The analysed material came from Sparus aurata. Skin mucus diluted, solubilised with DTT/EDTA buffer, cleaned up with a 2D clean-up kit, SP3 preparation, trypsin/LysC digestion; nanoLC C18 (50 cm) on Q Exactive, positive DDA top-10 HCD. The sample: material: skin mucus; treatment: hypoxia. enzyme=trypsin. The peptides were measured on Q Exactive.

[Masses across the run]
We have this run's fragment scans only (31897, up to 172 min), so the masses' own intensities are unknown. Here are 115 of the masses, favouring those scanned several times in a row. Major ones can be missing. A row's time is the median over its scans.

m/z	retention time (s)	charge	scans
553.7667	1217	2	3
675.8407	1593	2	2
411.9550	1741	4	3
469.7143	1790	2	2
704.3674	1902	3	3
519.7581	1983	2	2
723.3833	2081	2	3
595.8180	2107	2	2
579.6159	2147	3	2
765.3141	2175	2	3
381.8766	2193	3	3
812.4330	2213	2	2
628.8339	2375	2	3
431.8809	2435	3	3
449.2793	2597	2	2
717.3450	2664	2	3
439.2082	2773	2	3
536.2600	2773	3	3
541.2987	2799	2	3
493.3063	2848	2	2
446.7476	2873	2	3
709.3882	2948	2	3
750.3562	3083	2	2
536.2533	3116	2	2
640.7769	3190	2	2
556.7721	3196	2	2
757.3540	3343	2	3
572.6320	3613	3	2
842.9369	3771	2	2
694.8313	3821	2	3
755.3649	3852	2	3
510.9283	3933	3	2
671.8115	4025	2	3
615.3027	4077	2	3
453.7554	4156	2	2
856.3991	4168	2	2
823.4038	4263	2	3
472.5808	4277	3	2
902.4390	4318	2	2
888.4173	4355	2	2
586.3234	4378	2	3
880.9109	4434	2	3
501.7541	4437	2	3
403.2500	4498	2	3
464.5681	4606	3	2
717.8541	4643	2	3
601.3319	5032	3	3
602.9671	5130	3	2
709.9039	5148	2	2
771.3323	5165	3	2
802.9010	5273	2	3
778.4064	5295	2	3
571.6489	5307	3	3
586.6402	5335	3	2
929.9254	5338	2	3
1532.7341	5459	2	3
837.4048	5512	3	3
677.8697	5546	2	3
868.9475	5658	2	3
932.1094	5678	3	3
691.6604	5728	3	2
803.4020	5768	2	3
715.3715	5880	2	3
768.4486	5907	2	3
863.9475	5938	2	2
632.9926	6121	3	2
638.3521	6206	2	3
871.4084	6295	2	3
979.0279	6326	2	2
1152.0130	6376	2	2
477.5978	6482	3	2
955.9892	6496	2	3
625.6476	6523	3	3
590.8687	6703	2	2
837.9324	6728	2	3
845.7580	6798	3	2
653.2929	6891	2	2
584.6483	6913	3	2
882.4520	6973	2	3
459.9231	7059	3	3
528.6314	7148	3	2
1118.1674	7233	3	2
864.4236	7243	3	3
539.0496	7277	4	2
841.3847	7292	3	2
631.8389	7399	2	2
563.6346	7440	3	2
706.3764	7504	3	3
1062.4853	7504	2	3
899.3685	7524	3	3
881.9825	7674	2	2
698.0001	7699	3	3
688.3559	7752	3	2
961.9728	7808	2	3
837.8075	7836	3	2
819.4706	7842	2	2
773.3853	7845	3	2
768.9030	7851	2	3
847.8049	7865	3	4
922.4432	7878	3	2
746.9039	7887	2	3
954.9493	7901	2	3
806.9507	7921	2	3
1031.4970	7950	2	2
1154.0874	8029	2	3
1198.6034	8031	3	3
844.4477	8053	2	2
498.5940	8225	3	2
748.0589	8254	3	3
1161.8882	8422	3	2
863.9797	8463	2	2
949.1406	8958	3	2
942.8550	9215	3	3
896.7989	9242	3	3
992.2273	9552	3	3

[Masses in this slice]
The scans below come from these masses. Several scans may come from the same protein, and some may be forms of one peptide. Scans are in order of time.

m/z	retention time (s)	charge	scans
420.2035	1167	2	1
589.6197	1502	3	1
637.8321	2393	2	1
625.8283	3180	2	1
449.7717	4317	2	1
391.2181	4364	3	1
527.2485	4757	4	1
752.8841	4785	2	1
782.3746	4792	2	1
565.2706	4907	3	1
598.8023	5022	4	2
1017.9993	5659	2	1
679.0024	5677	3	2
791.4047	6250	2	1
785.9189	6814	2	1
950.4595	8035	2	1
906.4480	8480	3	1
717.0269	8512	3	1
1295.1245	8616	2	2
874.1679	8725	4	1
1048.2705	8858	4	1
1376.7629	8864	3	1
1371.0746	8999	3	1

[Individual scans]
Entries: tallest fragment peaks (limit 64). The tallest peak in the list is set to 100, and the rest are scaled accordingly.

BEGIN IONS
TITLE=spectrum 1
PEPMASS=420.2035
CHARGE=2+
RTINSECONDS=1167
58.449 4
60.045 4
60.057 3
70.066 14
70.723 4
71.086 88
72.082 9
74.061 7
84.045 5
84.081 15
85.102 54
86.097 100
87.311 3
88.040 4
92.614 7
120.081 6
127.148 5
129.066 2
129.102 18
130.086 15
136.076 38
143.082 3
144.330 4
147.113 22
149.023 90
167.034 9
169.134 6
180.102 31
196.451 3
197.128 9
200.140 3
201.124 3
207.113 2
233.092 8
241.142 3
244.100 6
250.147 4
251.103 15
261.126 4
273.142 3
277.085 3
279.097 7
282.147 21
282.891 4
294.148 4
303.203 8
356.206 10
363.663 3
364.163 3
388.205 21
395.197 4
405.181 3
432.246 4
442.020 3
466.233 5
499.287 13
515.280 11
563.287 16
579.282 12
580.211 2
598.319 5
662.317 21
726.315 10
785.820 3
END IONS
Best hit: LM(ox)M(ox)EGVK
Est. probability: 99%
Peak annotations: V immonium = 72.082, E-H2O immonium = 84.045, K-NH3 immonium = 84.081, L/I immonium = 86.097, y1-H2O = 129.102, y1-NH3 = 130.086, y1 = 147.113, b2-CH4SO = 197.128, b2 = 261.126, y3 = 303.203, y6(2+) = 363.663, precursor-CH4SO(2+) = 388.205, y4 = 432.246, y5-CH4SO = 515.280, y5 = 579.282, y6-CH4SO = 662.317, y6 = 726.315

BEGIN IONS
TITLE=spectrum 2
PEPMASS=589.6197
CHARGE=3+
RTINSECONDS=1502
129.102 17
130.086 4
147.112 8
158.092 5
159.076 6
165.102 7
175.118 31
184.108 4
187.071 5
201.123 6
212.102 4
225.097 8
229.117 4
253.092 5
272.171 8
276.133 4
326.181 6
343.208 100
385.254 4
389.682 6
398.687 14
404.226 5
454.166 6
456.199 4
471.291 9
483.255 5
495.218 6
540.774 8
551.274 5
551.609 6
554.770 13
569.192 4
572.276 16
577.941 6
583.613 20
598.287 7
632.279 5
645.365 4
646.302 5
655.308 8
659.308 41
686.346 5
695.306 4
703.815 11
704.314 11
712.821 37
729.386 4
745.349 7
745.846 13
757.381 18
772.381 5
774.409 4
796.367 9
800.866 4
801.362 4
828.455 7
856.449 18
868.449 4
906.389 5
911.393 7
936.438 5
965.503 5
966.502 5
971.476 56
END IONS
Best hit: DALRETAVDHSNDPAR
Est. probability: 99%
Peak annotations: y1-NH3 = 158.092, a2 = 159.076, y1 = 175.118, b2 = 187.071, internal HS = 225.097, internal DH = 253.092, y3-NH3 = 326.181, y3 = 343.208, y7-H2O(2+) = 389.682, y7(2+) = 398.687, internal DHSN = 454.166, y8(2+) = 456.199, y15(3+) = 551.274, y15(3+) 13C = 551.609, b10(2+) = 554.770, y5 = 572.276, precursor-H2O(3+) = 583.613, b11(2+) = 598.287, b12-H2O(2+) = 646.302, b12(2+) = 655.308, y6 = 659.308, b6 = 686.346, b13-H2O(2+) = 703.815, b13-NH3(2+) = 704.314, b13(2+) = 712.821, a7 = 729.386, b7 = 757.381, y7 = 796.367, a8 = 828.455, b8 = 856.449, y8 = 911.393, b9 = 971.476

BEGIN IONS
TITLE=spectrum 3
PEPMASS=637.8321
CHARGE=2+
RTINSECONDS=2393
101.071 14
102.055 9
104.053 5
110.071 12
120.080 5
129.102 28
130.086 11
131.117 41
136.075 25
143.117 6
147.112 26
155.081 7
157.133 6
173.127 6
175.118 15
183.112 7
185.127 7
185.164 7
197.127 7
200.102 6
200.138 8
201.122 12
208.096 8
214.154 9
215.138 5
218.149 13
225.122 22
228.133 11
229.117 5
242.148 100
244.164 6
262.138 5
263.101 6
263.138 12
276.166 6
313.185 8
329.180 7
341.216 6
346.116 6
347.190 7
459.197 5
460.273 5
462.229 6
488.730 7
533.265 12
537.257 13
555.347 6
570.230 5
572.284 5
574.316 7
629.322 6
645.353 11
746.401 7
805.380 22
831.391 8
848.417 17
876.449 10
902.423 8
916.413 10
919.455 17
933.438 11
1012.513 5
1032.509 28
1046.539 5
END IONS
Best hit: LQVQC(cam)ANIEAK as its M+1 isotope
Est. probability: 90%
Peak annotations: Q immonium = 101.071, E immonium = 102.055, y1-H2O = 129.102, y1-NH3 = 130.086, y1 = 147.112, y2-H2O = 200.138, y2-NH3 = 201.122, a2 = 214.154, y2 = 218.149, b2-NH3 = 225.122, internal QV = 228.133, b2 = 242.148, y3-H2O = 329.180, b3 = 341.216, internal C(cam)AN = 346.116, y3 = 347.190, internal VQC(cam)A = 459.197, y4 = 460.273, y5 = 574.316, y6 = 645.353, y7 = 805.380, y8-NH3 = 916.413, y8 = 933.438, y9 = 1032.509

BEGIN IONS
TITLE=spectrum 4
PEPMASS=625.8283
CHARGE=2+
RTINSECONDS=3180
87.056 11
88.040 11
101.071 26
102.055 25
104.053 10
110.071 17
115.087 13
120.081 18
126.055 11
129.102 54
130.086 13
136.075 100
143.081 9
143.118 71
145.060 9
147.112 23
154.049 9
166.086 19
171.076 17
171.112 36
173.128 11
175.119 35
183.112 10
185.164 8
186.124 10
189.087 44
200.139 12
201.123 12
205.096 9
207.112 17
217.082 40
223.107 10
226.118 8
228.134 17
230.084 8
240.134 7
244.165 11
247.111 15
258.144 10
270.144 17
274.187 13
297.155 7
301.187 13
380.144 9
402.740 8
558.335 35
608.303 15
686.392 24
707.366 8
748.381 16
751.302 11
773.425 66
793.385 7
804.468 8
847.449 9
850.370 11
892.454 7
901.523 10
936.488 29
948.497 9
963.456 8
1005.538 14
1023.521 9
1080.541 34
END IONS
Best hit: GLGSYSQGNLVR
Est. probability: 99%
Peak annotations: N immonium = 87.056, Q immonium = 101.071, Y immonium = 136.075, a2 = 143.118, internal GS = 145.060, b2 = 171.112, y1 = 175.119, a3 = 200.139, b3 = 228.134, internal LGS-H2O = 240.134, internal LGS = 258.144, y2 = 274.187, b4-H2O = 297.155, y5 = 558.335, y6 = 686.392, y7 = 773.425, y8 = 936.488, y9 = 1023.521, y10 = 1080.541

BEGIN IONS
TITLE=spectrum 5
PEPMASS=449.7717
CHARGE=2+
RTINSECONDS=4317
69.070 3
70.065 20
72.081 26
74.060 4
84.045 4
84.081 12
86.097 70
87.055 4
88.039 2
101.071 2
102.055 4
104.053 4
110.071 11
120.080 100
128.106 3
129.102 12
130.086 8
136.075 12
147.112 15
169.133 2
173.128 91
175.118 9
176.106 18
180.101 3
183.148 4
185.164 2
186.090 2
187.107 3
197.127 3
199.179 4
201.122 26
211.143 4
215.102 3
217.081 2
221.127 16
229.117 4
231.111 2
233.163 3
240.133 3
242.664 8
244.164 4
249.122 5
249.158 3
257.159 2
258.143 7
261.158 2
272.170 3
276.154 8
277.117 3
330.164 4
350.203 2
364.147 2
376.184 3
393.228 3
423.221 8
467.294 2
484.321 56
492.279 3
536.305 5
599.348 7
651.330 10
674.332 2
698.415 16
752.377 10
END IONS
Best hit: SIVDPLVR
Est. probability: 99%
Peak annotations: P immonium = 70.065, V immonium = 72.081, L/I immonium = 86.097, D immonium = 88.039, a2 = 173.128, y1 = 175.118, internal PL-CO = 183.148, internal VD-CO = 187.107, b2 = 201.122, internal PL = 211.143, internal VD = 215.102, y4(2+) = 242.664, y2-NH3 = 257.159, y4-NH3 = 467.294, y4 = 484.321, y5 = 599.348, y6 = 698.415
Probable co-eluting peptide: FTDLFEK (2+, m/z 450.23): y1 = 147.112, b2 = 249.122, y2 = 276.154, b3 = 364.147, y3 = 423.221, y4 = 536.305, y5 = 651.330, y6 = 752.377

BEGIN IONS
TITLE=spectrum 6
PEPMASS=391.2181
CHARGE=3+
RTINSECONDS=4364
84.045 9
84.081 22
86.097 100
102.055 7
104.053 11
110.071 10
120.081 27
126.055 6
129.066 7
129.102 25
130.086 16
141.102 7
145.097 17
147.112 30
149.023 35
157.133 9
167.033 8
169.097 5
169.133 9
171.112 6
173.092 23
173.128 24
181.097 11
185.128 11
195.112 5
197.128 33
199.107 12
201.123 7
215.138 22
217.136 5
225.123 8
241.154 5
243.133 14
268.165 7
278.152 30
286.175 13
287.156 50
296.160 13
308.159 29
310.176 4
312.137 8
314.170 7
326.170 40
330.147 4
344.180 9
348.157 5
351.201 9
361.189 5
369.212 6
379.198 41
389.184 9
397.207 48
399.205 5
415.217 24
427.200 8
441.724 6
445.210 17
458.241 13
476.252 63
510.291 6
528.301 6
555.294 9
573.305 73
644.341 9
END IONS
Best hit: EITALAPPTMK
Est. probability: 99%
Peak annotations: E-H2O immonium = 84.045, K-NH3 immonium = 84.081, L/I immonium = 86.097, a1 = 102.055, M immonium = 104.053, y1-H2O = 129.102, y1-NH3 = 130.086, internal AP-CO = 141.102, internal TA-CO = 145.097, y1 = 147.112, internal AL-CO = 157.133, internal AP = 169.097, internal PT-CO = 171.112, internal TA = 173.092, y3-H2O(2+) = 181.097, internal AL = 185.128, internal PP = 195.112, internal PT = 199.107, a2 = 215.138, b2-H2O = 225.123, b2 = 243.133, internal ITA-H2O = 268.165, y2 = 278.152, internal ITA = 286.175, y5(2+) = 287.156, internal PPT = 296.160, internal PTM-H2O = 312.137, b3-H2O = 326.170, internal PTM = 330.147, b3 = 344.180, y3-H2O = 361.189, y3 = 379.198, b4-H2O = 397.207, b4 = 415.217, internal PPTM = 427.200, y4-H2O = 458.241, y4 = 476.252, b5-H2O = 510.291, b5 = 528.301, y5-H2O = 555.294, y5 = 573.305, y6 = 644.341

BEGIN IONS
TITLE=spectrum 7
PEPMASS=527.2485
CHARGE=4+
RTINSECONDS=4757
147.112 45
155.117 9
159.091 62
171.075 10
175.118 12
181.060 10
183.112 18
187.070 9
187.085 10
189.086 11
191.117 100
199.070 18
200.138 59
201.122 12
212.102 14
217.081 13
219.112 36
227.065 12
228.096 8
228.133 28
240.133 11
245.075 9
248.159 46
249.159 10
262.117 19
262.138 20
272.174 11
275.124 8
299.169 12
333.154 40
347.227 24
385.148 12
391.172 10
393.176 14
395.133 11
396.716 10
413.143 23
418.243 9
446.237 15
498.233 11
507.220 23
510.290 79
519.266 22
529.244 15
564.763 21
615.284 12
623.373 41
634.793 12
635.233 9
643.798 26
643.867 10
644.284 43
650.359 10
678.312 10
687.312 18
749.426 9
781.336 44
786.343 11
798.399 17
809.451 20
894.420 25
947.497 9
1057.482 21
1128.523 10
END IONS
Best hit: AFNLADTSGTAYIHHNMDK
Est. probability: 99%
Peak annotations: y1 = 147.112, internal TS-H2O = 171.075, internal AD = 187.070, internal TS = 189.086, a2 = 191.117, internal DT-H2O = 199.070, internal NL-CO = 200.138, internal DT = 217.081, b2 = 219.112, internal NL = 228.133, internal FN = 262.117, y2 = 262.138, internal HH = 275.124, internal NLA = 299.169, b3 = 333.154, y6(2+) = 391.172, y3 = 393.176, a4 = 418.243, b4 = 446.237, y4 = 507.220, y8(2+) = 529.244, y9(2+) = 564.763, y10(2+) = 615.284, y11-H2O(2+) = 634.793, y11(2+) = 643.798, y5 = 644.284, y12-H2O(2+) = 678.312, y12(2+) = 687.312, y6 = 781.336, y14-H2O(2+) = 786.343, y7 = 894.420, y8 = 1057.482, y9 = 1128.523

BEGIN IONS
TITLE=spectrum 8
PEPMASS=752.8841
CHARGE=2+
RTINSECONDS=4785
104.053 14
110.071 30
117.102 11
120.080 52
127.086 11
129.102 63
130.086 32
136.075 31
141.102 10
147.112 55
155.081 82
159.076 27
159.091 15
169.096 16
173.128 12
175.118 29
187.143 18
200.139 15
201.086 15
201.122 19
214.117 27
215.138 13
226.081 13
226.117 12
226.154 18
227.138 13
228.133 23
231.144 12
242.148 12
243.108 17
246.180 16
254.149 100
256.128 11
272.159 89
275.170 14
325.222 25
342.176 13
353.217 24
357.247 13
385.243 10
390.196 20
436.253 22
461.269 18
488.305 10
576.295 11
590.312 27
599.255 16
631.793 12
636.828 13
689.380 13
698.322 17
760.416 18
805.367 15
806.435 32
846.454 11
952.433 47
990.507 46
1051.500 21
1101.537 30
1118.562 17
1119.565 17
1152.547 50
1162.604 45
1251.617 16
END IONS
Best hit: PGVVTVFNDDGSAVK
Est. probability: 99%
Peak annotations: F immonium = 120.080, a2 = 127.086, y1-H2O = 129.102, y1-NH3 = 130.086, y1 = 147.112, b2 = 155.081, a3 = 226.154, y2 = 246.180, b3 = 254.149, a4 = 325.222, b4 = 353.217, b5-H2O = 436.253, y5 = 461.269, y6 = 576.295, y8 = 805.367, y9 = 952.433, y10 = 1051.500, y11 = 1152.547, y12 = 1251.617

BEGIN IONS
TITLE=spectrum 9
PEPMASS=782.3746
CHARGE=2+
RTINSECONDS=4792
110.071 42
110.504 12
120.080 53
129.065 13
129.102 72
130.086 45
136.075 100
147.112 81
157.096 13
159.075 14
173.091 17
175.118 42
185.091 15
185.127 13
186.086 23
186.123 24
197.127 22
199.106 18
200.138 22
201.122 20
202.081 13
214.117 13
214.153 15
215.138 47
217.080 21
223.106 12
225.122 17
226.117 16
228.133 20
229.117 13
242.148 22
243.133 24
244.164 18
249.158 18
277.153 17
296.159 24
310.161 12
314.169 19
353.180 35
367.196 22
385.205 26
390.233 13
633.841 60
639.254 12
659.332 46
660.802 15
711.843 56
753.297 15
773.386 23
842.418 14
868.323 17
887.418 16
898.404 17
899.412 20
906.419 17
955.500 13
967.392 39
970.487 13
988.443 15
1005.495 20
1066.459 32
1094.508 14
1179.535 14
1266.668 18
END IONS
Best hit: EIAALVVDNGSGMC(cam)K
Est. probability: 99%
Peak annotations: y1-H2O = 129.102, y1-NH3 = 130.086, y1 = 147.112, internal GSG = 202.081, a2 = 215.138, b2-H2O = 225.122, b2 = 243.133, b3-H2O = 296.159, b3 = 314.169, b4-H2O = 367.196, b4 = 385.205, y6 = 639.254, y7 = 753.297, y8 = 868.323, y9 = 967.392, y10 = 1066.459, y11 = 1179.535

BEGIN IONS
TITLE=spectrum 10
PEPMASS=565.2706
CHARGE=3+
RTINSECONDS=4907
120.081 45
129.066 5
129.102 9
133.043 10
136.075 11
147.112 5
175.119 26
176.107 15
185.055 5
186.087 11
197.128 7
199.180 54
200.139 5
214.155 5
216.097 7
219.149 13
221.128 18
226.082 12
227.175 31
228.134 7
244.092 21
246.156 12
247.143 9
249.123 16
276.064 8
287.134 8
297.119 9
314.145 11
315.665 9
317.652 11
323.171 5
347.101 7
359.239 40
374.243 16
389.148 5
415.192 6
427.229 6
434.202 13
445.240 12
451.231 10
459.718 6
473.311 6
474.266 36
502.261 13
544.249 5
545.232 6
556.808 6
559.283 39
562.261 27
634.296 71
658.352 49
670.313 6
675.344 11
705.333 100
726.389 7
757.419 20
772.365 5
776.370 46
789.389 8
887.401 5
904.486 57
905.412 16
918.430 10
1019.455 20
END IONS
Best hit: FTGQQINEAAC(cam)DLAR
Est. probability: 99%
Peak annotations: F immonium = 120.081, C(cam) immonium = 133.043, y1 = 175.119, internal GQ = 186.087, internal IN-CO = 200.139, internal NE-CO = 216.097, a2 = 221.128, internal NE-H2O = 226.082, internal IN = 228.134, internal NE = 244.092, y2 = 246.156, b2 = 249.123, internal C(cam)D = 276.064, internal TGQ = 287.134, internal GQQ = 314.145, y5(2+) = 317.652, internal AC(cam)D = 347.101, y3 = 359.239, internal C(cam)DL = 389.148, internal TGQQ = 415.192, internal GQQI = 427.229, b4 = 434.202, y4 = 474.266, b5-H2O = 544.249, b5-NH3 = 545.232, b5 = 562.261, y5 = 634.296, b6 = 675.344, y6 = 705.333, b7-NH3 = 772.365, y7 = 776.370, b7 = 789.389, y8-H2O = 887.401, y8 = 905.412, b8 = 918.430, y9 = 1019.455
Probable co-eluting peptide: IIFVVGGPGSGK (2+, m/z 565.83): y1 = 147.112, b2 = 227.175, b3 = 374.243, y5 = 445.240, b4 = 473.311, y6 = 502.261, y7 = 559.283, y8 = 658.352, y9 = 757.419, y10 = 904.486

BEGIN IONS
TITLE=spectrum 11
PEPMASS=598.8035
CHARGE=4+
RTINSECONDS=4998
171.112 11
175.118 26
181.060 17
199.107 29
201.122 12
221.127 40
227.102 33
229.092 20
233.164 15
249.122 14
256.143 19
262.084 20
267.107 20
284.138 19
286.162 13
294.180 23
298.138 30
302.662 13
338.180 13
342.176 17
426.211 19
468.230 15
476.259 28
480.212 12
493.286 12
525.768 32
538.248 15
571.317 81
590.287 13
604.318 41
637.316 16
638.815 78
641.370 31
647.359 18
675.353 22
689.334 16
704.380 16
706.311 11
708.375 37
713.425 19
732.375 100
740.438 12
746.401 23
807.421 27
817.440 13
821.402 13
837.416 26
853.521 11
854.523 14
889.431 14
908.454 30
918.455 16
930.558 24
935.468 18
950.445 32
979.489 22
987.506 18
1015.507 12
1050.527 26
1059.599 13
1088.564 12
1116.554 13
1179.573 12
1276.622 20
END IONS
Best hit: RGYVQAGPWTPEAAAEHPEAVR
Est. probability: 90%
Peak annotations: internal AV = 171.112, y1 = 175.118, internal TP = 199.107, internal PE = 227.102, internal PW-CO = 256.143, internal EH = 267.107, internal PW = 284.138, y5(2+) = 286.162, internal PEA = 298.138, b5(2+) = 302.662, b6(2+) = 338.180, y12(3+) = 426.211, b4 = 476.259, y10(2+) = 525.768, y5 = 571.317, y11(2+) = 590.287, b5 = 604.318, y12(2+) = 638.815, a6 = 647.359, b6 = 675.353, y13(2+) = 689.334, a7 = 704.380, y6 = 708.375, b7 = 732.375, y7 = 837.416, y8 = 908.454, y18-NH3(2+) = 950.445, y9 = 979.489, a9 = 987.506, b9 = 1015.507, y10 = 1050.527, a10 = 1088.564, b10 = 1116.554, y11 = 1179.573, y12 = 1276.622

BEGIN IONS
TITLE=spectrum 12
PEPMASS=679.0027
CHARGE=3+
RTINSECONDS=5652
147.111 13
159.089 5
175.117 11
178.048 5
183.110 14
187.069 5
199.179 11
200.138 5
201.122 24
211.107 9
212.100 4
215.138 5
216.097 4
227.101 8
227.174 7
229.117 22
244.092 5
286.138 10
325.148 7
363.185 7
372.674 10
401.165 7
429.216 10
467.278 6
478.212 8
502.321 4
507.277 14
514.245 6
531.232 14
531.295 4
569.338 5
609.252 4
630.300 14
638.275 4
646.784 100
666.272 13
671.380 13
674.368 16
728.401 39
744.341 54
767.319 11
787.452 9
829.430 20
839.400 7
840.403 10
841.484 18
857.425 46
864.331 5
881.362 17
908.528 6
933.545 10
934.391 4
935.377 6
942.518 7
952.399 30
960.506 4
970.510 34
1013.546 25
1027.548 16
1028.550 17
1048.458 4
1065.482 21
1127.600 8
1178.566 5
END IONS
Best hit: RMENVNILIANTGMDTDK
Est. probability: 99%
Peak annotations: y1 = 147.111, y3 = 363.185, b6(2+) = 372.674, b7(2+) = 429.216, y4 = 478.212, b4 = 531.232, y5 = 609.252, b5 = 630.300, y6 = 666.272, b6 = 744.341, y7 = 767.319, a7 = 829.430, b7-NH3 = 840.403, b7 = 857.425, y8-NH3 = 864.331, y8 = 881.362, y9-H2O = 934.391, y9-NH3 = 935.377, a8 = 942.518, y9 = 952.399, b8 = 970.510, y10-NH3 = 1048.458, y10 = 1065.482, y11 = 1178.566
Probable co-eluting peptide: EVNPEIGDILEK (2+, m/z 678.36): b2 = 229.117, y4 = 502.321, y6 = 674.368, y7 = 787.452, y9 = 1013.546

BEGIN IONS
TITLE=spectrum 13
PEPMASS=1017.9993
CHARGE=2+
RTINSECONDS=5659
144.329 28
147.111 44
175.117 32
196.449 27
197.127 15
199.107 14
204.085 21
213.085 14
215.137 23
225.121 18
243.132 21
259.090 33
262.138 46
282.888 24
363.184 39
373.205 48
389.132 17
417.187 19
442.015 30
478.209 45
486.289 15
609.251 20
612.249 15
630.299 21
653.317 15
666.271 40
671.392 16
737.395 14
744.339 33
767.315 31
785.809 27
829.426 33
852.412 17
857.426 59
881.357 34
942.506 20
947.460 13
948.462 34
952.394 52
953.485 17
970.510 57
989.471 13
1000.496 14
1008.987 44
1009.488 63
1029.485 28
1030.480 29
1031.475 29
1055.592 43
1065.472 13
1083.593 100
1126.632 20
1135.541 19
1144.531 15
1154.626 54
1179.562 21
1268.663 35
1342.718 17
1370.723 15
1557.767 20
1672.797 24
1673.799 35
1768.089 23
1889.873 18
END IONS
The same neutral mass as scan 12, at another charge and at about the same time. Recurring here: that scan's y3, y4, y5, y6, y7, y8, y9 and y10.
Best hit: RMENVNILIANTGMDTDK
Est. probability: 99%
Peak annotations: y1 = 147.111, y2 = 262.138, y3 = 363.184, b3 = 417.187, y4 = 478.209, y5 = 609.251, b5 = 630.299, y6 = 666.271, b6 = 744.339, y7 = 767.315, a7 = 829.426, b7 = 857.426, y8 = 881.357, a8 = 942.506, y9 = 952.394, b8-NH3 = 953.485, b8 = 970.510, precursor-H2O(2+) = 1008.987, precursor-NH3(2+) = 1009.488, a9 = 1055.592, y10 = 1065.472, b9 = 1083.593, a10 = 1126.632, b10 = 1154.626, b11 = 1268.663, b14 = 1557.767, b15 = 1672.797, b15 13C = 1673.799

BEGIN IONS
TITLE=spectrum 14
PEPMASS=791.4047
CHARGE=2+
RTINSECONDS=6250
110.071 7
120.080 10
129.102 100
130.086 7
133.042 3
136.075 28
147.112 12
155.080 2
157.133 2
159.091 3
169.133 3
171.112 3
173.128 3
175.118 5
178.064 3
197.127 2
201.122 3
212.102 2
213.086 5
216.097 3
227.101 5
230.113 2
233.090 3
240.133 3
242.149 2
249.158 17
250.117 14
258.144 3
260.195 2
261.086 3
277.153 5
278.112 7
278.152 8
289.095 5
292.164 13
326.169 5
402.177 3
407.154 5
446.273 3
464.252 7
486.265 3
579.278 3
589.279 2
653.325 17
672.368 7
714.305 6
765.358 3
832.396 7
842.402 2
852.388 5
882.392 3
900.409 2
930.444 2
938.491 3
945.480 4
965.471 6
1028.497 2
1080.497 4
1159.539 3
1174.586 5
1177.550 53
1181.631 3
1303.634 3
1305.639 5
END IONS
Best hit: LYKPDLSWDSVMK
Est. probability: 99%
Peak annotations: y1-H2O = 129.102, y1-NH3 = 130.086, Y immonium = 136.075, y1 = 147.112, W immonium = 159.091, a2 = 249.158, b2 = 277.153, y2 = 278.152, internal PDL = 326.169, y4 = 464.252, y5 = 579.278, y10(2+) = 589.279, y11(2+) = 653.325, internal PDLSWD = 714.305, y6 = 765.358, y7 = 852.388, y8 = 965.471, y9 = 1080.497, y10-H2O = 1159.539, y10 = 1177.550, y11 = 1305.639

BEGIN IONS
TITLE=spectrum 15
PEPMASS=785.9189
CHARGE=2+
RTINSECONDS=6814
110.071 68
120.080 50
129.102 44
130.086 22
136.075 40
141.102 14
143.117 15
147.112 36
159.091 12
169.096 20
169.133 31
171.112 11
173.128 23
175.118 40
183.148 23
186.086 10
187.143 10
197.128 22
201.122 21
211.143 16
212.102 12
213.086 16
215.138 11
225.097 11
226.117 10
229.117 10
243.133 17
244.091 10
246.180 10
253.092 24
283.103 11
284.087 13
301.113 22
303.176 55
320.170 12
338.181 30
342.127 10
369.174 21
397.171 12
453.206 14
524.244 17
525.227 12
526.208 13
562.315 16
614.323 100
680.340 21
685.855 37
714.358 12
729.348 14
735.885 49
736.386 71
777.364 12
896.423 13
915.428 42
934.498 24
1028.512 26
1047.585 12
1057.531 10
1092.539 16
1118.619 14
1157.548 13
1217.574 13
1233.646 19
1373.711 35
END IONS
Best hit: SLHDALC(cam)VLSQTVK
Est. probability: 99%
Peak annotations: H immonium = 110.071, y1-H2O = 129.102, y1-NH3 = 130.086, y1 = 147.112, a2 = 173.128, b2 = 201.122, y2 = 246.180, b3-H2O = 320.170, b3 = 338.181, b4 = 453.206, b5 = 524.244, y5 = 562.315, y12(2+) = 685.855, b8 = 896.423, y8 = 934.498, y9 = 1047.585, y10 = 1118.619, y11 = 1233.646

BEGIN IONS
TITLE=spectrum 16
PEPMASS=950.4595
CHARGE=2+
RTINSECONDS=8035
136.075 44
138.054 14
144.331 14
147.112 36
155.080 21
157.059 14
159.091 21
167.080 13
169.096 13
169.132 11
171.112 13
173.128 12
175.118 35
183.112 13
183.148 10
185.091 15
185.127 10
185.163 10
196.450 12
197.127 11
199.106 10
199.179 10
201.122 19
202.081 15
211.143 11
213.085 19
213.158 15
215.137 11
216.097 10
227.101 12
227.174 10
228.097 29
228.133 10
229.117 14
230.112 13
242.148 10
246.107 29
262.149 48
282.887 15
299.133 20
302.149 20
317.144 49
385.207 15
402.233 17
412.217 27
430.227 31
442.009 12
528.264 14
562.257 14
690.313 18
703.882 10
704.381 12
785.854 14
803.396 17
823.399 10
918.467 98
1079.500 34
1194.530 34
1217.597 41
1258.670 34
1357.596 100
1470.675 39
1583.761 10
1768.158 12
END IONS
Best hit: SSAALIYDEFIQNADSR
Est. probability: 99%
Peak annotations: Y immonium = 136.075, b2-H2O = 157.059, y1 = 175.118, internal AL = 185.127, internal LI-CO = 199.179, internal LI = 227.174, b3-H2O = 228.097, internal SAA = 230.112, internal IQ = 242.148, b3 = 246.107, y2 = 262.149, b4-H2O = 299.133, b4 = 317.144, a5 = 402.233, b5-H2O = 412.217, b5 = 430.227, y5 = 562.257, y6 = 690.313, y7 = 803.396, y9 = 1079.500, y10 = 1194.530, y11 = 1357.596, y12 = 1470.675, y13 = 1583.761

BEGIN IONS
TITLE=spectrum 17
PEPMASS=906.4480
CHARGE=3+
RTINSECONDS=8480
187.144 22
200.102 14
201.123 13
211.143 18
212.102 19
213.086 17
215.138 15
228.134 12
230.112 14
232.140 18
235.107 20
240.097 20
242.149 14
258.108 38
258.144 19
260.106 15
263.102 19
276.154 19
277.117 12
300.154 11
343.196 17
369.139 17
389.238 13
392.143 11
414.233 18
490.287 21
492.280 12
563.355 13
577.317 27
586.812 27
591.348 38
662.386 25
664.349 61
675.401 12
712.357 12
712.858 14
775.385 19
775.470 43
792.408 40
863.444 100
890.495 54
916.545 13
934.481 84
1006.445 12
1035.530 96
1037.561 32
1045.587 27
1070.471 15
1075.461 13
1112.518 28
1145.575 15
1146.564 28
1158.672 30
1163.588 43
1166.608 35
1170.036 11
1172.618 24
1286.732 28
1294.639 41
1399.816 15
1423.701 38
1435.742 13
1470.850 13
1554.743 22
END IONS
Best hit: KLSYVALDFEQEMQTAAQSSTLEK
Est. probability: 99%
Peak annotations: internal TL-CO = 187.144, internal AQ = 200.102, internal LS = 201.123, internal QT-H2O = 212.102, internal TL = 215.138, internal QT = 230.112, internal DF-CO = 235.107, internal EQ-H2O = 240.097, internal EQ = 258.108, y2-H2O = 258.144, internal MQ = 260.106, internal DF = 263.102, y2 = 276.154, internal FE = 277.117, internal ALD = 300.154, y3 = 389.238, internal DFE = 392.143, y4 = 490.287, b4 = 492.280, a5 = 563.355, y5 = 577.317, b5 = 591.348, b6 = 662.386, y6 = 664.349, b12(2+) = 712.357, b12(2+) 13C = 712.858, y7-NH3 = 775.385, b7 = 775.470, y7 = 792.408, y8 = 863.444, b8 = 890.495, y9 = 934.481, y10 = 1035.530, b9 = 1037.561, y11-H2O = 1145.575, y11-NH3 = 1146.564, y11 = 1163.588, b10 = 1166.608, b12 = 1423.701, b13 = 1554.743

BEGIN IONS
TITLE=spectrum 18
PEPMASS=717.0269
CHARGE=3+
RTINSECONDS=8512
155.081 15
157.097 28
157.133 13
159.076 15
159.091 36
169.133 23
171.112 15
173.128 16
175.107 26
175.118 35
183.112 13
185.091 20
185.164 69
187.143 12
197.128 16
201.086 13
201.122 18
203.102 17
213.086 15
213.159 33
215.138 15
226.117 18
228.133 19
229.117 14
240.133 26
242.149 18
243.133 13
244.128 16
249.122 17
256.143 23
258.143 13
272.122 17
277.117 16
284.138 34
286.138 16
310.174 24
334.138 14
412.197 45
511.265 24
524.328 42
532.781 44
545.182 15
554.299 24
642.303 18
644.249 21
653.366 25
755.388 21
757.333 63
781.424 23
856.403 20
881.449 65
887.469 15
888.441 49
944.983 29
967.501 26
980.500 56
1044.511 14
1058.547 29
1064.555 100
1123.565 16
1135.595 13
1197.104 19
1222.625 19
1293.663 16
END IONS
Best hit: IVGGDDAEVASAPWQVMLYK
Est. probability: 99%
Peak annotations: W immonium = 159.091, a2 = 185.164, b2 = 213.159, internal VAS-H2O = 240.133, internal VAS = 258.143, y2 = 310.174, internal PWQ = 412.197, internal PWQV = 511.265, y8(2+) = 532.781, y4 = 554.299, internal PWQVM = 642.303, y5 = 653.366, internal PWQVML = 755.388, b8 = 757.333, y6 = 781.424, b9 = 856.403, y7 = 967.501, y8 = 1064.555, y9 = 1135.595, y10 = 1222.625, y11 = 1293.663

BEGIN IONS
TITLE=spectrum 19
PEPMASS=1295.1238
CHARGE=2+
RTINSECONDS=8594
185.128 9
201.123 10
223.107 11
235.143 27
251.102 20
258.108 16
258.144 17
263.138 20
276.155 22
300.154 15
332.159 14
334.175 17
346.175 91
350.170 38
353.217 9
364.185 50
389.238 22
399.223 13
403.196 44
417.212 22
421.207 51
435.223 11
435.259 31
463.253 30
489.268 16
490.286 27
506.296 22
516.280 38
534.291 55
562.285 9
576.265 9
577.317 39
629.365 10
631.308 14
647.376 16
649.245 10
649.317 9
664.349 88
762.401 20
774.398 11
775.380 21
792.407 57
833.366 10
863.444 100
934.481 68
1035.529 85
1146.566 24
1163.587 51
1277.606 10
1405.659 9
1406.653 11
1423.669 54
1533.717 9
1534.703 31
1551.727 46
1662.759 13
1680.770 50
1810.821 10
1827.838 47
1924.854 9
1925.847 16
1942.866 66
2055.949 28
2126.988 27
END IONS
Compared with scan 17, this peptide measures about 128.09 Da lighter. The peaks in common include scan 17's y4, y5, y6, y7, y8, y9, y10 and y11. Moved by the same mass: scan 17's b4 to 364.185 (b3 here), b5 to 463.253 (b4 here), b6 to 534.291 (b5 here), b7 to 647.376 (b6 here), b8 to 762.401 (b7 here).
Best hit: LSYVALDFEQEMQTAAQSSTLEK
Est. probability: 99%
Peak annotations: internal AL = 185.128, b2 = 201.123, internal SY-CO = 223.107, internal YV-CO = 235.143, internal SY = 251.102, internal EQ = 258.108, y2-H2O = 258.144, internal YV = 263.138, y2 = 276.155, internal ALD = 300.154, internal SYV-H2O = 332.159, internal YVA = 334.175, b3-H2O = 346.175, internal SYV = 350.170, b3 = 364.185, y3 = 389.238, internal VALD = 399.223, internal SYVA = 421.207, a4 = 435.259, b4 = 463.253, y4 = 490.286, a5 = 506.296, b5-H2O = 516.280, b5 = 534.291, y5 = 577.317, b6-H2O = 629.365, b6 = 647.376, y6 = 664.349, b7 = 762.401, y7-H2O = 774.398, y7-NH3 = 775.380, y7 = 792.407, y8 = 863.444, y9 = 934.481, y10 = 1035.529, y11-NH3 = 1146.566, y11 = 1163.587, b11-H2O = 1277.606, y13-H2O = 1405.659, y13-NH3 = 1406.653, y13 = 1423.669, y14-H2O = 1533.717, y14-NH3 = 1534.703, y14 = 1551.727, y15-H2O = 1662.759, y15 = 1680.770, y16-NH3 = 1810.821, y16 = 1827.838, y17-H2O = 1924.854, y17-NH3 = 1925.847, y17 = 1942.866, y18 = 2055.949, y19 = 2126.988

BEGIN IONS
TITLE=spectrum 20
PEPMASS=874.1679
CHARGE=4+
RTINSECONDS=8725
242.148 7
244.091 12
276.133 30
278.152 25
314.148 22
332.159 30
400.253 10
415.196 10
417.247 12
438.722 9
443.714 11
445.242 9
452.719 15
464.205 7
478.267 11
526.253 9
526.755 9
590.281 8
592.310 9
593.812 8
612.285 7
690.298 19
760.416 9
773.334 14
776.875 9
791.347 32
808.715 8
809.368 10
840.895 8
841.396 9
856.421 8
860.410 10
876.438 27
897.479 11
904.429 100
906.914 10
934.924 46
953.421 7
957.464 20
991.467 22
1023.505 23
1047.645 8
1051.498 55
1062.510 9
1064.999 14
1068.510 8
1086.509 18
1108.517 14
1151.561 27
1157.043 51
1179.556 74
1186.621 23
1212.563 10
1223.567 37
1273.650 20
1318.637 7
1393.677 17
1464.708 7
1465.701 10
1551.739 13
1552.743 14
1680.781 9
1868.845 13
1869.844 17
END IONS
Best hit: FRC(cam)PETVFQP(ox)SFIGMESAGIHETTYNSIMK
Est. probability: 90%
Peak annotations: internal AGI = 242.148, y2 = 278.152, b3 = 464.205, y4 = 478.267, y5 = 592.310, y10(2+) = 612.285, b5 = 690.298, b6-H2O = 773.334, b6 = 791.347, y15(2+) = 840.895, y15(2+) 13C = 841.396, y7 = 856.421, y17(2+) = 934.924, y8 = 957.464, y18(2+) = 991.467, y19(2+) = 1064.999, y9 = 1086.509, y20(2+) = 1108.517, y10 = 1223.567, y11-H2O = 1318.637, y12 = 1393.677, y13 = 1464.708, y13 13C = 1465.701, y14 = 1551.739, y14 13C = 1552.743, y15 = 1680.781, y17 = 1868.845, y17 13C = 1869.844

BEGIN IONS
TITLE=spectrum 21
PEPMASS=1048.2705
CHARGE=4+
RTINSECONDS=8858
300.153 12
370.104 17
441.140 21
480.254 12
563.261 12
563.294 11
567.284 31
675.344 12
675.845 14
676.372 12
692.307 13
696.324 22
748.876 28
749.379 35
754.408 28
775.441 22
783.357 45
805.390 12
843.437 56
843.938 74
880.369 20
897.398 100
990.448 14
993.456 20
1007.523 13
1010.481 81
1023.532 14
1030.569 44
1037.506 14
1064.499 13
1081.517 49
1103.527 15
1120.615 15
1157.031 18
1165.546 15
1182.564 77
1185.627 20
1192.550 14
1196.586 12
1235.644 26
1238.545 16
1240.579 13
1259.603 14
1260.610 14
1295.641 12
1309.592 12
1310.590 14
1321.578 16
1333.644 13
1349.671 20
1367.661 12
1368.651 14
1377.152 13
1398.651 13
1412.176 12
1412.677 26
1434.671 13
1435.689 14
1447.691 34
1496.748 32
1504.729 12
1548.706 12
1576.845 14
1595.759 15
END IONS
Best hit: none found

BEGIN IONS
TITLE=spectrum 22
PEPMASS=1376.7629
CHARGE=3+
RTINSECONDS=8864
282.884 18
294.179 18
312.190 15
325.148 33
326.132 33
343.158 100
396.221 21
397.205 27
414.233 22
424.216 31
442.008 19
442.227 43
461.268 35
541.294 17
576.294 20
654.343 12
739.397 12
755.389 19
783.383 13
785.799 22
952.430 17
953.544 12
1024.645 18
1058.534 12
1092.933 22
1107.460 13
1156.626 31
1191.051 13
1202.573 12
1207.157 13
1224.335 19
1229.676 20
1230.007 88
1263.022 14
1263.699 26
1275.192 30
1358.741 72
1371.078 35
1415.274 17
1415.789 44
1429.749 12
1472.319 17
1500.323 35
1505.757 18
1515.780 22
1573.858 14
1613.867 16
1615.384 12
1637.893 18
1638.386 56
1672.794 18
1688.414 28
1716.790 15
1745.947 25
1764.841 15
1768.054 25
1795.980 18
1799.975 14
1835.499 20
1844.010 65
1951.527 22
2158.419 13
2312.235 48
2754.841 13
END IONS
Compared with scan 8, this peptide measures about 2623.51 Da heavier. Recurring here: scan 8's y5, y6 and y9.
Best hit: QVDVPTLTGAFGILPAHVPTLQVLRPGVVTVFNDDGSAVK
Est. probability: 90%
Peak annotations: internal PTL-H2O = 294.179, internal PTL = 312.190, b3-H2O = 325.148, b3-NH3 = 326.132, b3 = 343.158, a4 = 414.233, b4-H2O = 424.216, b4 = 442.227, y5 = 461.268, internal PTLTGA = 541.294, y6 = 576.294, y9 = 952.430, y22(2+) = 1156.626, y26(2+) = 1358.741, precursor-NH3(3+) = 1371.078, y27(2+) = 1415.274, y29(2+) = 1500.323, y30(2+) = 1573.858, y32(2+) = 1637.893, y32(2+) 13C = 1638.386, y33(2+) = 1688.414, y36-NH3(2+) = 1835.499, y36(2+) = 1844.010, y22 = 2312.235

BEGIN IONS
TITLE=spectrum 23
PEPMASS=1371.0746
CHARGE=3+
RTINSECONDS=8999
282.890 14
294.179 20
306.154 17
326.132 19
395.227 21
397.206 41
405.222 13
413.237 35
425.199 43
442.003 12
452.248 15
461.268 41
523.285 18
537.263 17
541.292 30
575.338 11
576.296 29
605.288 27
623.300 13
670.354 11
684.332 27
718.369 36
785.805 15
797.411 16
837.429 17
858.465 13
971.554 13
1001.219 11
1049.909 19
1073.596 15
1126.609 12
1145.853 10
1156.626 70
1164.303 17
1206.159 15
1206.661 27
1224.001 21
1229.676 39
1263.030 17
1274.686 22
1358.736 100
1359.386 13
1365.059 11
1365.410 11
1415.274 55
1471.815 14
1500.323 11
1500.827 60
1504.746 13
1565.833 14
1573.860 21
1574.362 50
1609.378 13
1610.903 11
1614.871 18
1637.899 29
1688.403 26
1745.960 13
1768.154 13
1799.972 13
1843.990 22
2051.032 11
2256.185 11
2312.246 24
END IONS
Relative to scan 22, this peptide measures about 17.06 Da lighter. Recurring here: that scan's y22(2+), y26(2+), y27(2+), y29(2+), y30(2+), y32(2+), y33(2+) and y36(2+).
Best hit: (pyro)-QVDVPTLTGAFGILPAHVPTLQVLRPGVVTVFNDDGSAVK
Est. probability: 90%
Peak annotations: internal PAH = 306.154, b3 = 326.132, a4 = 397.206, internal PAHV = 405.222, internal PTLT = 413.237, b4 = 425.199, y5 = 461.268, internal PTLTGA = 541.292, y6 = 576.296, b6-H2O = 605.288, b6 = 623.300, b7-H2O = 718.369, b8 = 837.429, y22(2+) = 1156.626, y23(2+) = 1206.159, y23(2+) 13C = 1206.661, y24(2+) = 1274.686, y26(2+) = 1358.736, precursor-H2O(3+) = 1365.059, y27(2+) = 1415.274, y28(2+) = 1471.815, y29(2+) = 1500.323, y15 = 1504.746, y30(2+) = 1573.860, y30(2+) 13C = 1574.362, y31(2+) = 1609.378, y32(2+) = 1637.899, y33(2+) = 1688.403, y36(2+) = 1843.990, y22 = 2312.246

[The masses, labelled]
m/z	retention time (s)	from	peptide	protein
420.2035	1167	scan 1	LM(ox)M(ox)EGVK	Betaine-homocysteine methyltransferase (A0A671VFF0)
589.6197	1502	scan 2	DALRETAVDHSNDPAR	CCT2
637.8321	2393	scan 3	LQVQC(cam)ANIEAK as its M+1 isotope	-
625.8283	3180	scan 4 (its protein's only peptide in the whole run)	GLGSYSQGNLVR	trex2 (rests on one peptide)
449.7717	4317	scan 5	SIVDPLVR	PLCD1
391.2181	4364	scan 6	EITALAPPTMK	Actin, non-muscle 6.2 (A0A671UDE5)
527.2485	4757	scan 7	AFNLADTSGTAYIHHNMDK	PLCD1
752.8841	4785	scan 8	PGVVTVFNDDGSAVK	ATP5D
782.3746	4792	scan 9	EIAALVVDNGSGMC(cam)K	a variant or close relative of Actin, non-muscle 6.2 (A0A671UDE5)
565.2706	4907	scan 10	FTGQQINEAAC(cam)DLAR	Betaine-homocysteine methyltransferase (A0A671VFF0)
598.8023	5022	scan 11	RGYVQAGPWTPEAAAEHPEAVR	Betaine-homocysteine methyltransferase (A0A671VFF0)
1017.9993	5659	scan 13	RMENVNILIANTGMDTDK	CCT2
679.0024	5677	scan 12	RMENVNILIANTGMDTDK	CCT2
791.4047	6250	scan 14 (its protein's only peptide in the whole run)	LYKPDLSWDSVMK	ifi30 (rests on one peptide)
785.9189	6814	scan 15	SLHDALC(cam)VLSQTVK	CCT2
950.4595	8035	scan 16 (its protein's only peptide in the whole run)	SSAALIYDEFIQNADSR	ELOVL7 (rests on one peptide)
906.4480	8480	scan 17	KLSYVALDFEQEMQTAAQSSTLEK	Actin, non-muscle 6.2 (A0A671UDE5)
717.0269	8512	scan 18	IVGGDDAEVASAPWQVMLYK	Prothrombin (A0A671UFW5)
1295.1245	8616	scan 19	LSYVALDFEQEMQTAAQSSTLEK	Actin, non-muscle 6.2 (A0A671UDE5)
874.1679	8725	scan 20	FRC(cam)PETVFQP(ox)SFIGMESAGIHETTYNSIMK	a variant or close relative of Actin, non-muscle 6.2 (A0A671UDE5)
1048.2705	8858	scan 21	not assigned	-
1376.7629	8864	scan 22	QVDVPTLTGAFGILPAHVPTLQVLRPGVVTVFNDDGSAVK	ATP5D
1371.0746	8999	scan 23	(pyro)-QVDVPTLTGAFGILPAHVPTLQVLRPGVVTVFNDDGSAVK	ATP5D

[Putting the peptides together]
- Scans 1, 10 and 11: 3 peptides of Betaine-homocysteine methyltransferase (LOC115592654, A0A671VFF0). These scans cover residues 73-94, 129-143 and 265-271 of its 440 residues.
- Scans 2, 12, 13 and 15: 3 peptides of T-complex protein 1 subunit beta (CCT2, A0A671W8P1). These scans cover residues 139-154, 231-248 and 389-402 of its 535 residues.
- Scans 5 and 7: 2 peptides of Phosphoinositide phospholipase C (PLCD1, A0A671XE11). These scans cover residues 553-571 and 676-683 of its 784 residues.
- Scans 6, 9, 17, 19 and 20: 5 peptides of Actin, non-muscle 6.2 (LOC115581364, A0A671UDE5) or of its close relatives.
- Scans 8, 22 and 23: 2 peptides of ATP synthase F(1) complex subunit delta, mitochondrial (ATP5D, A0A0F6MX51). These scans cover residues 53-92 of its 164 residues.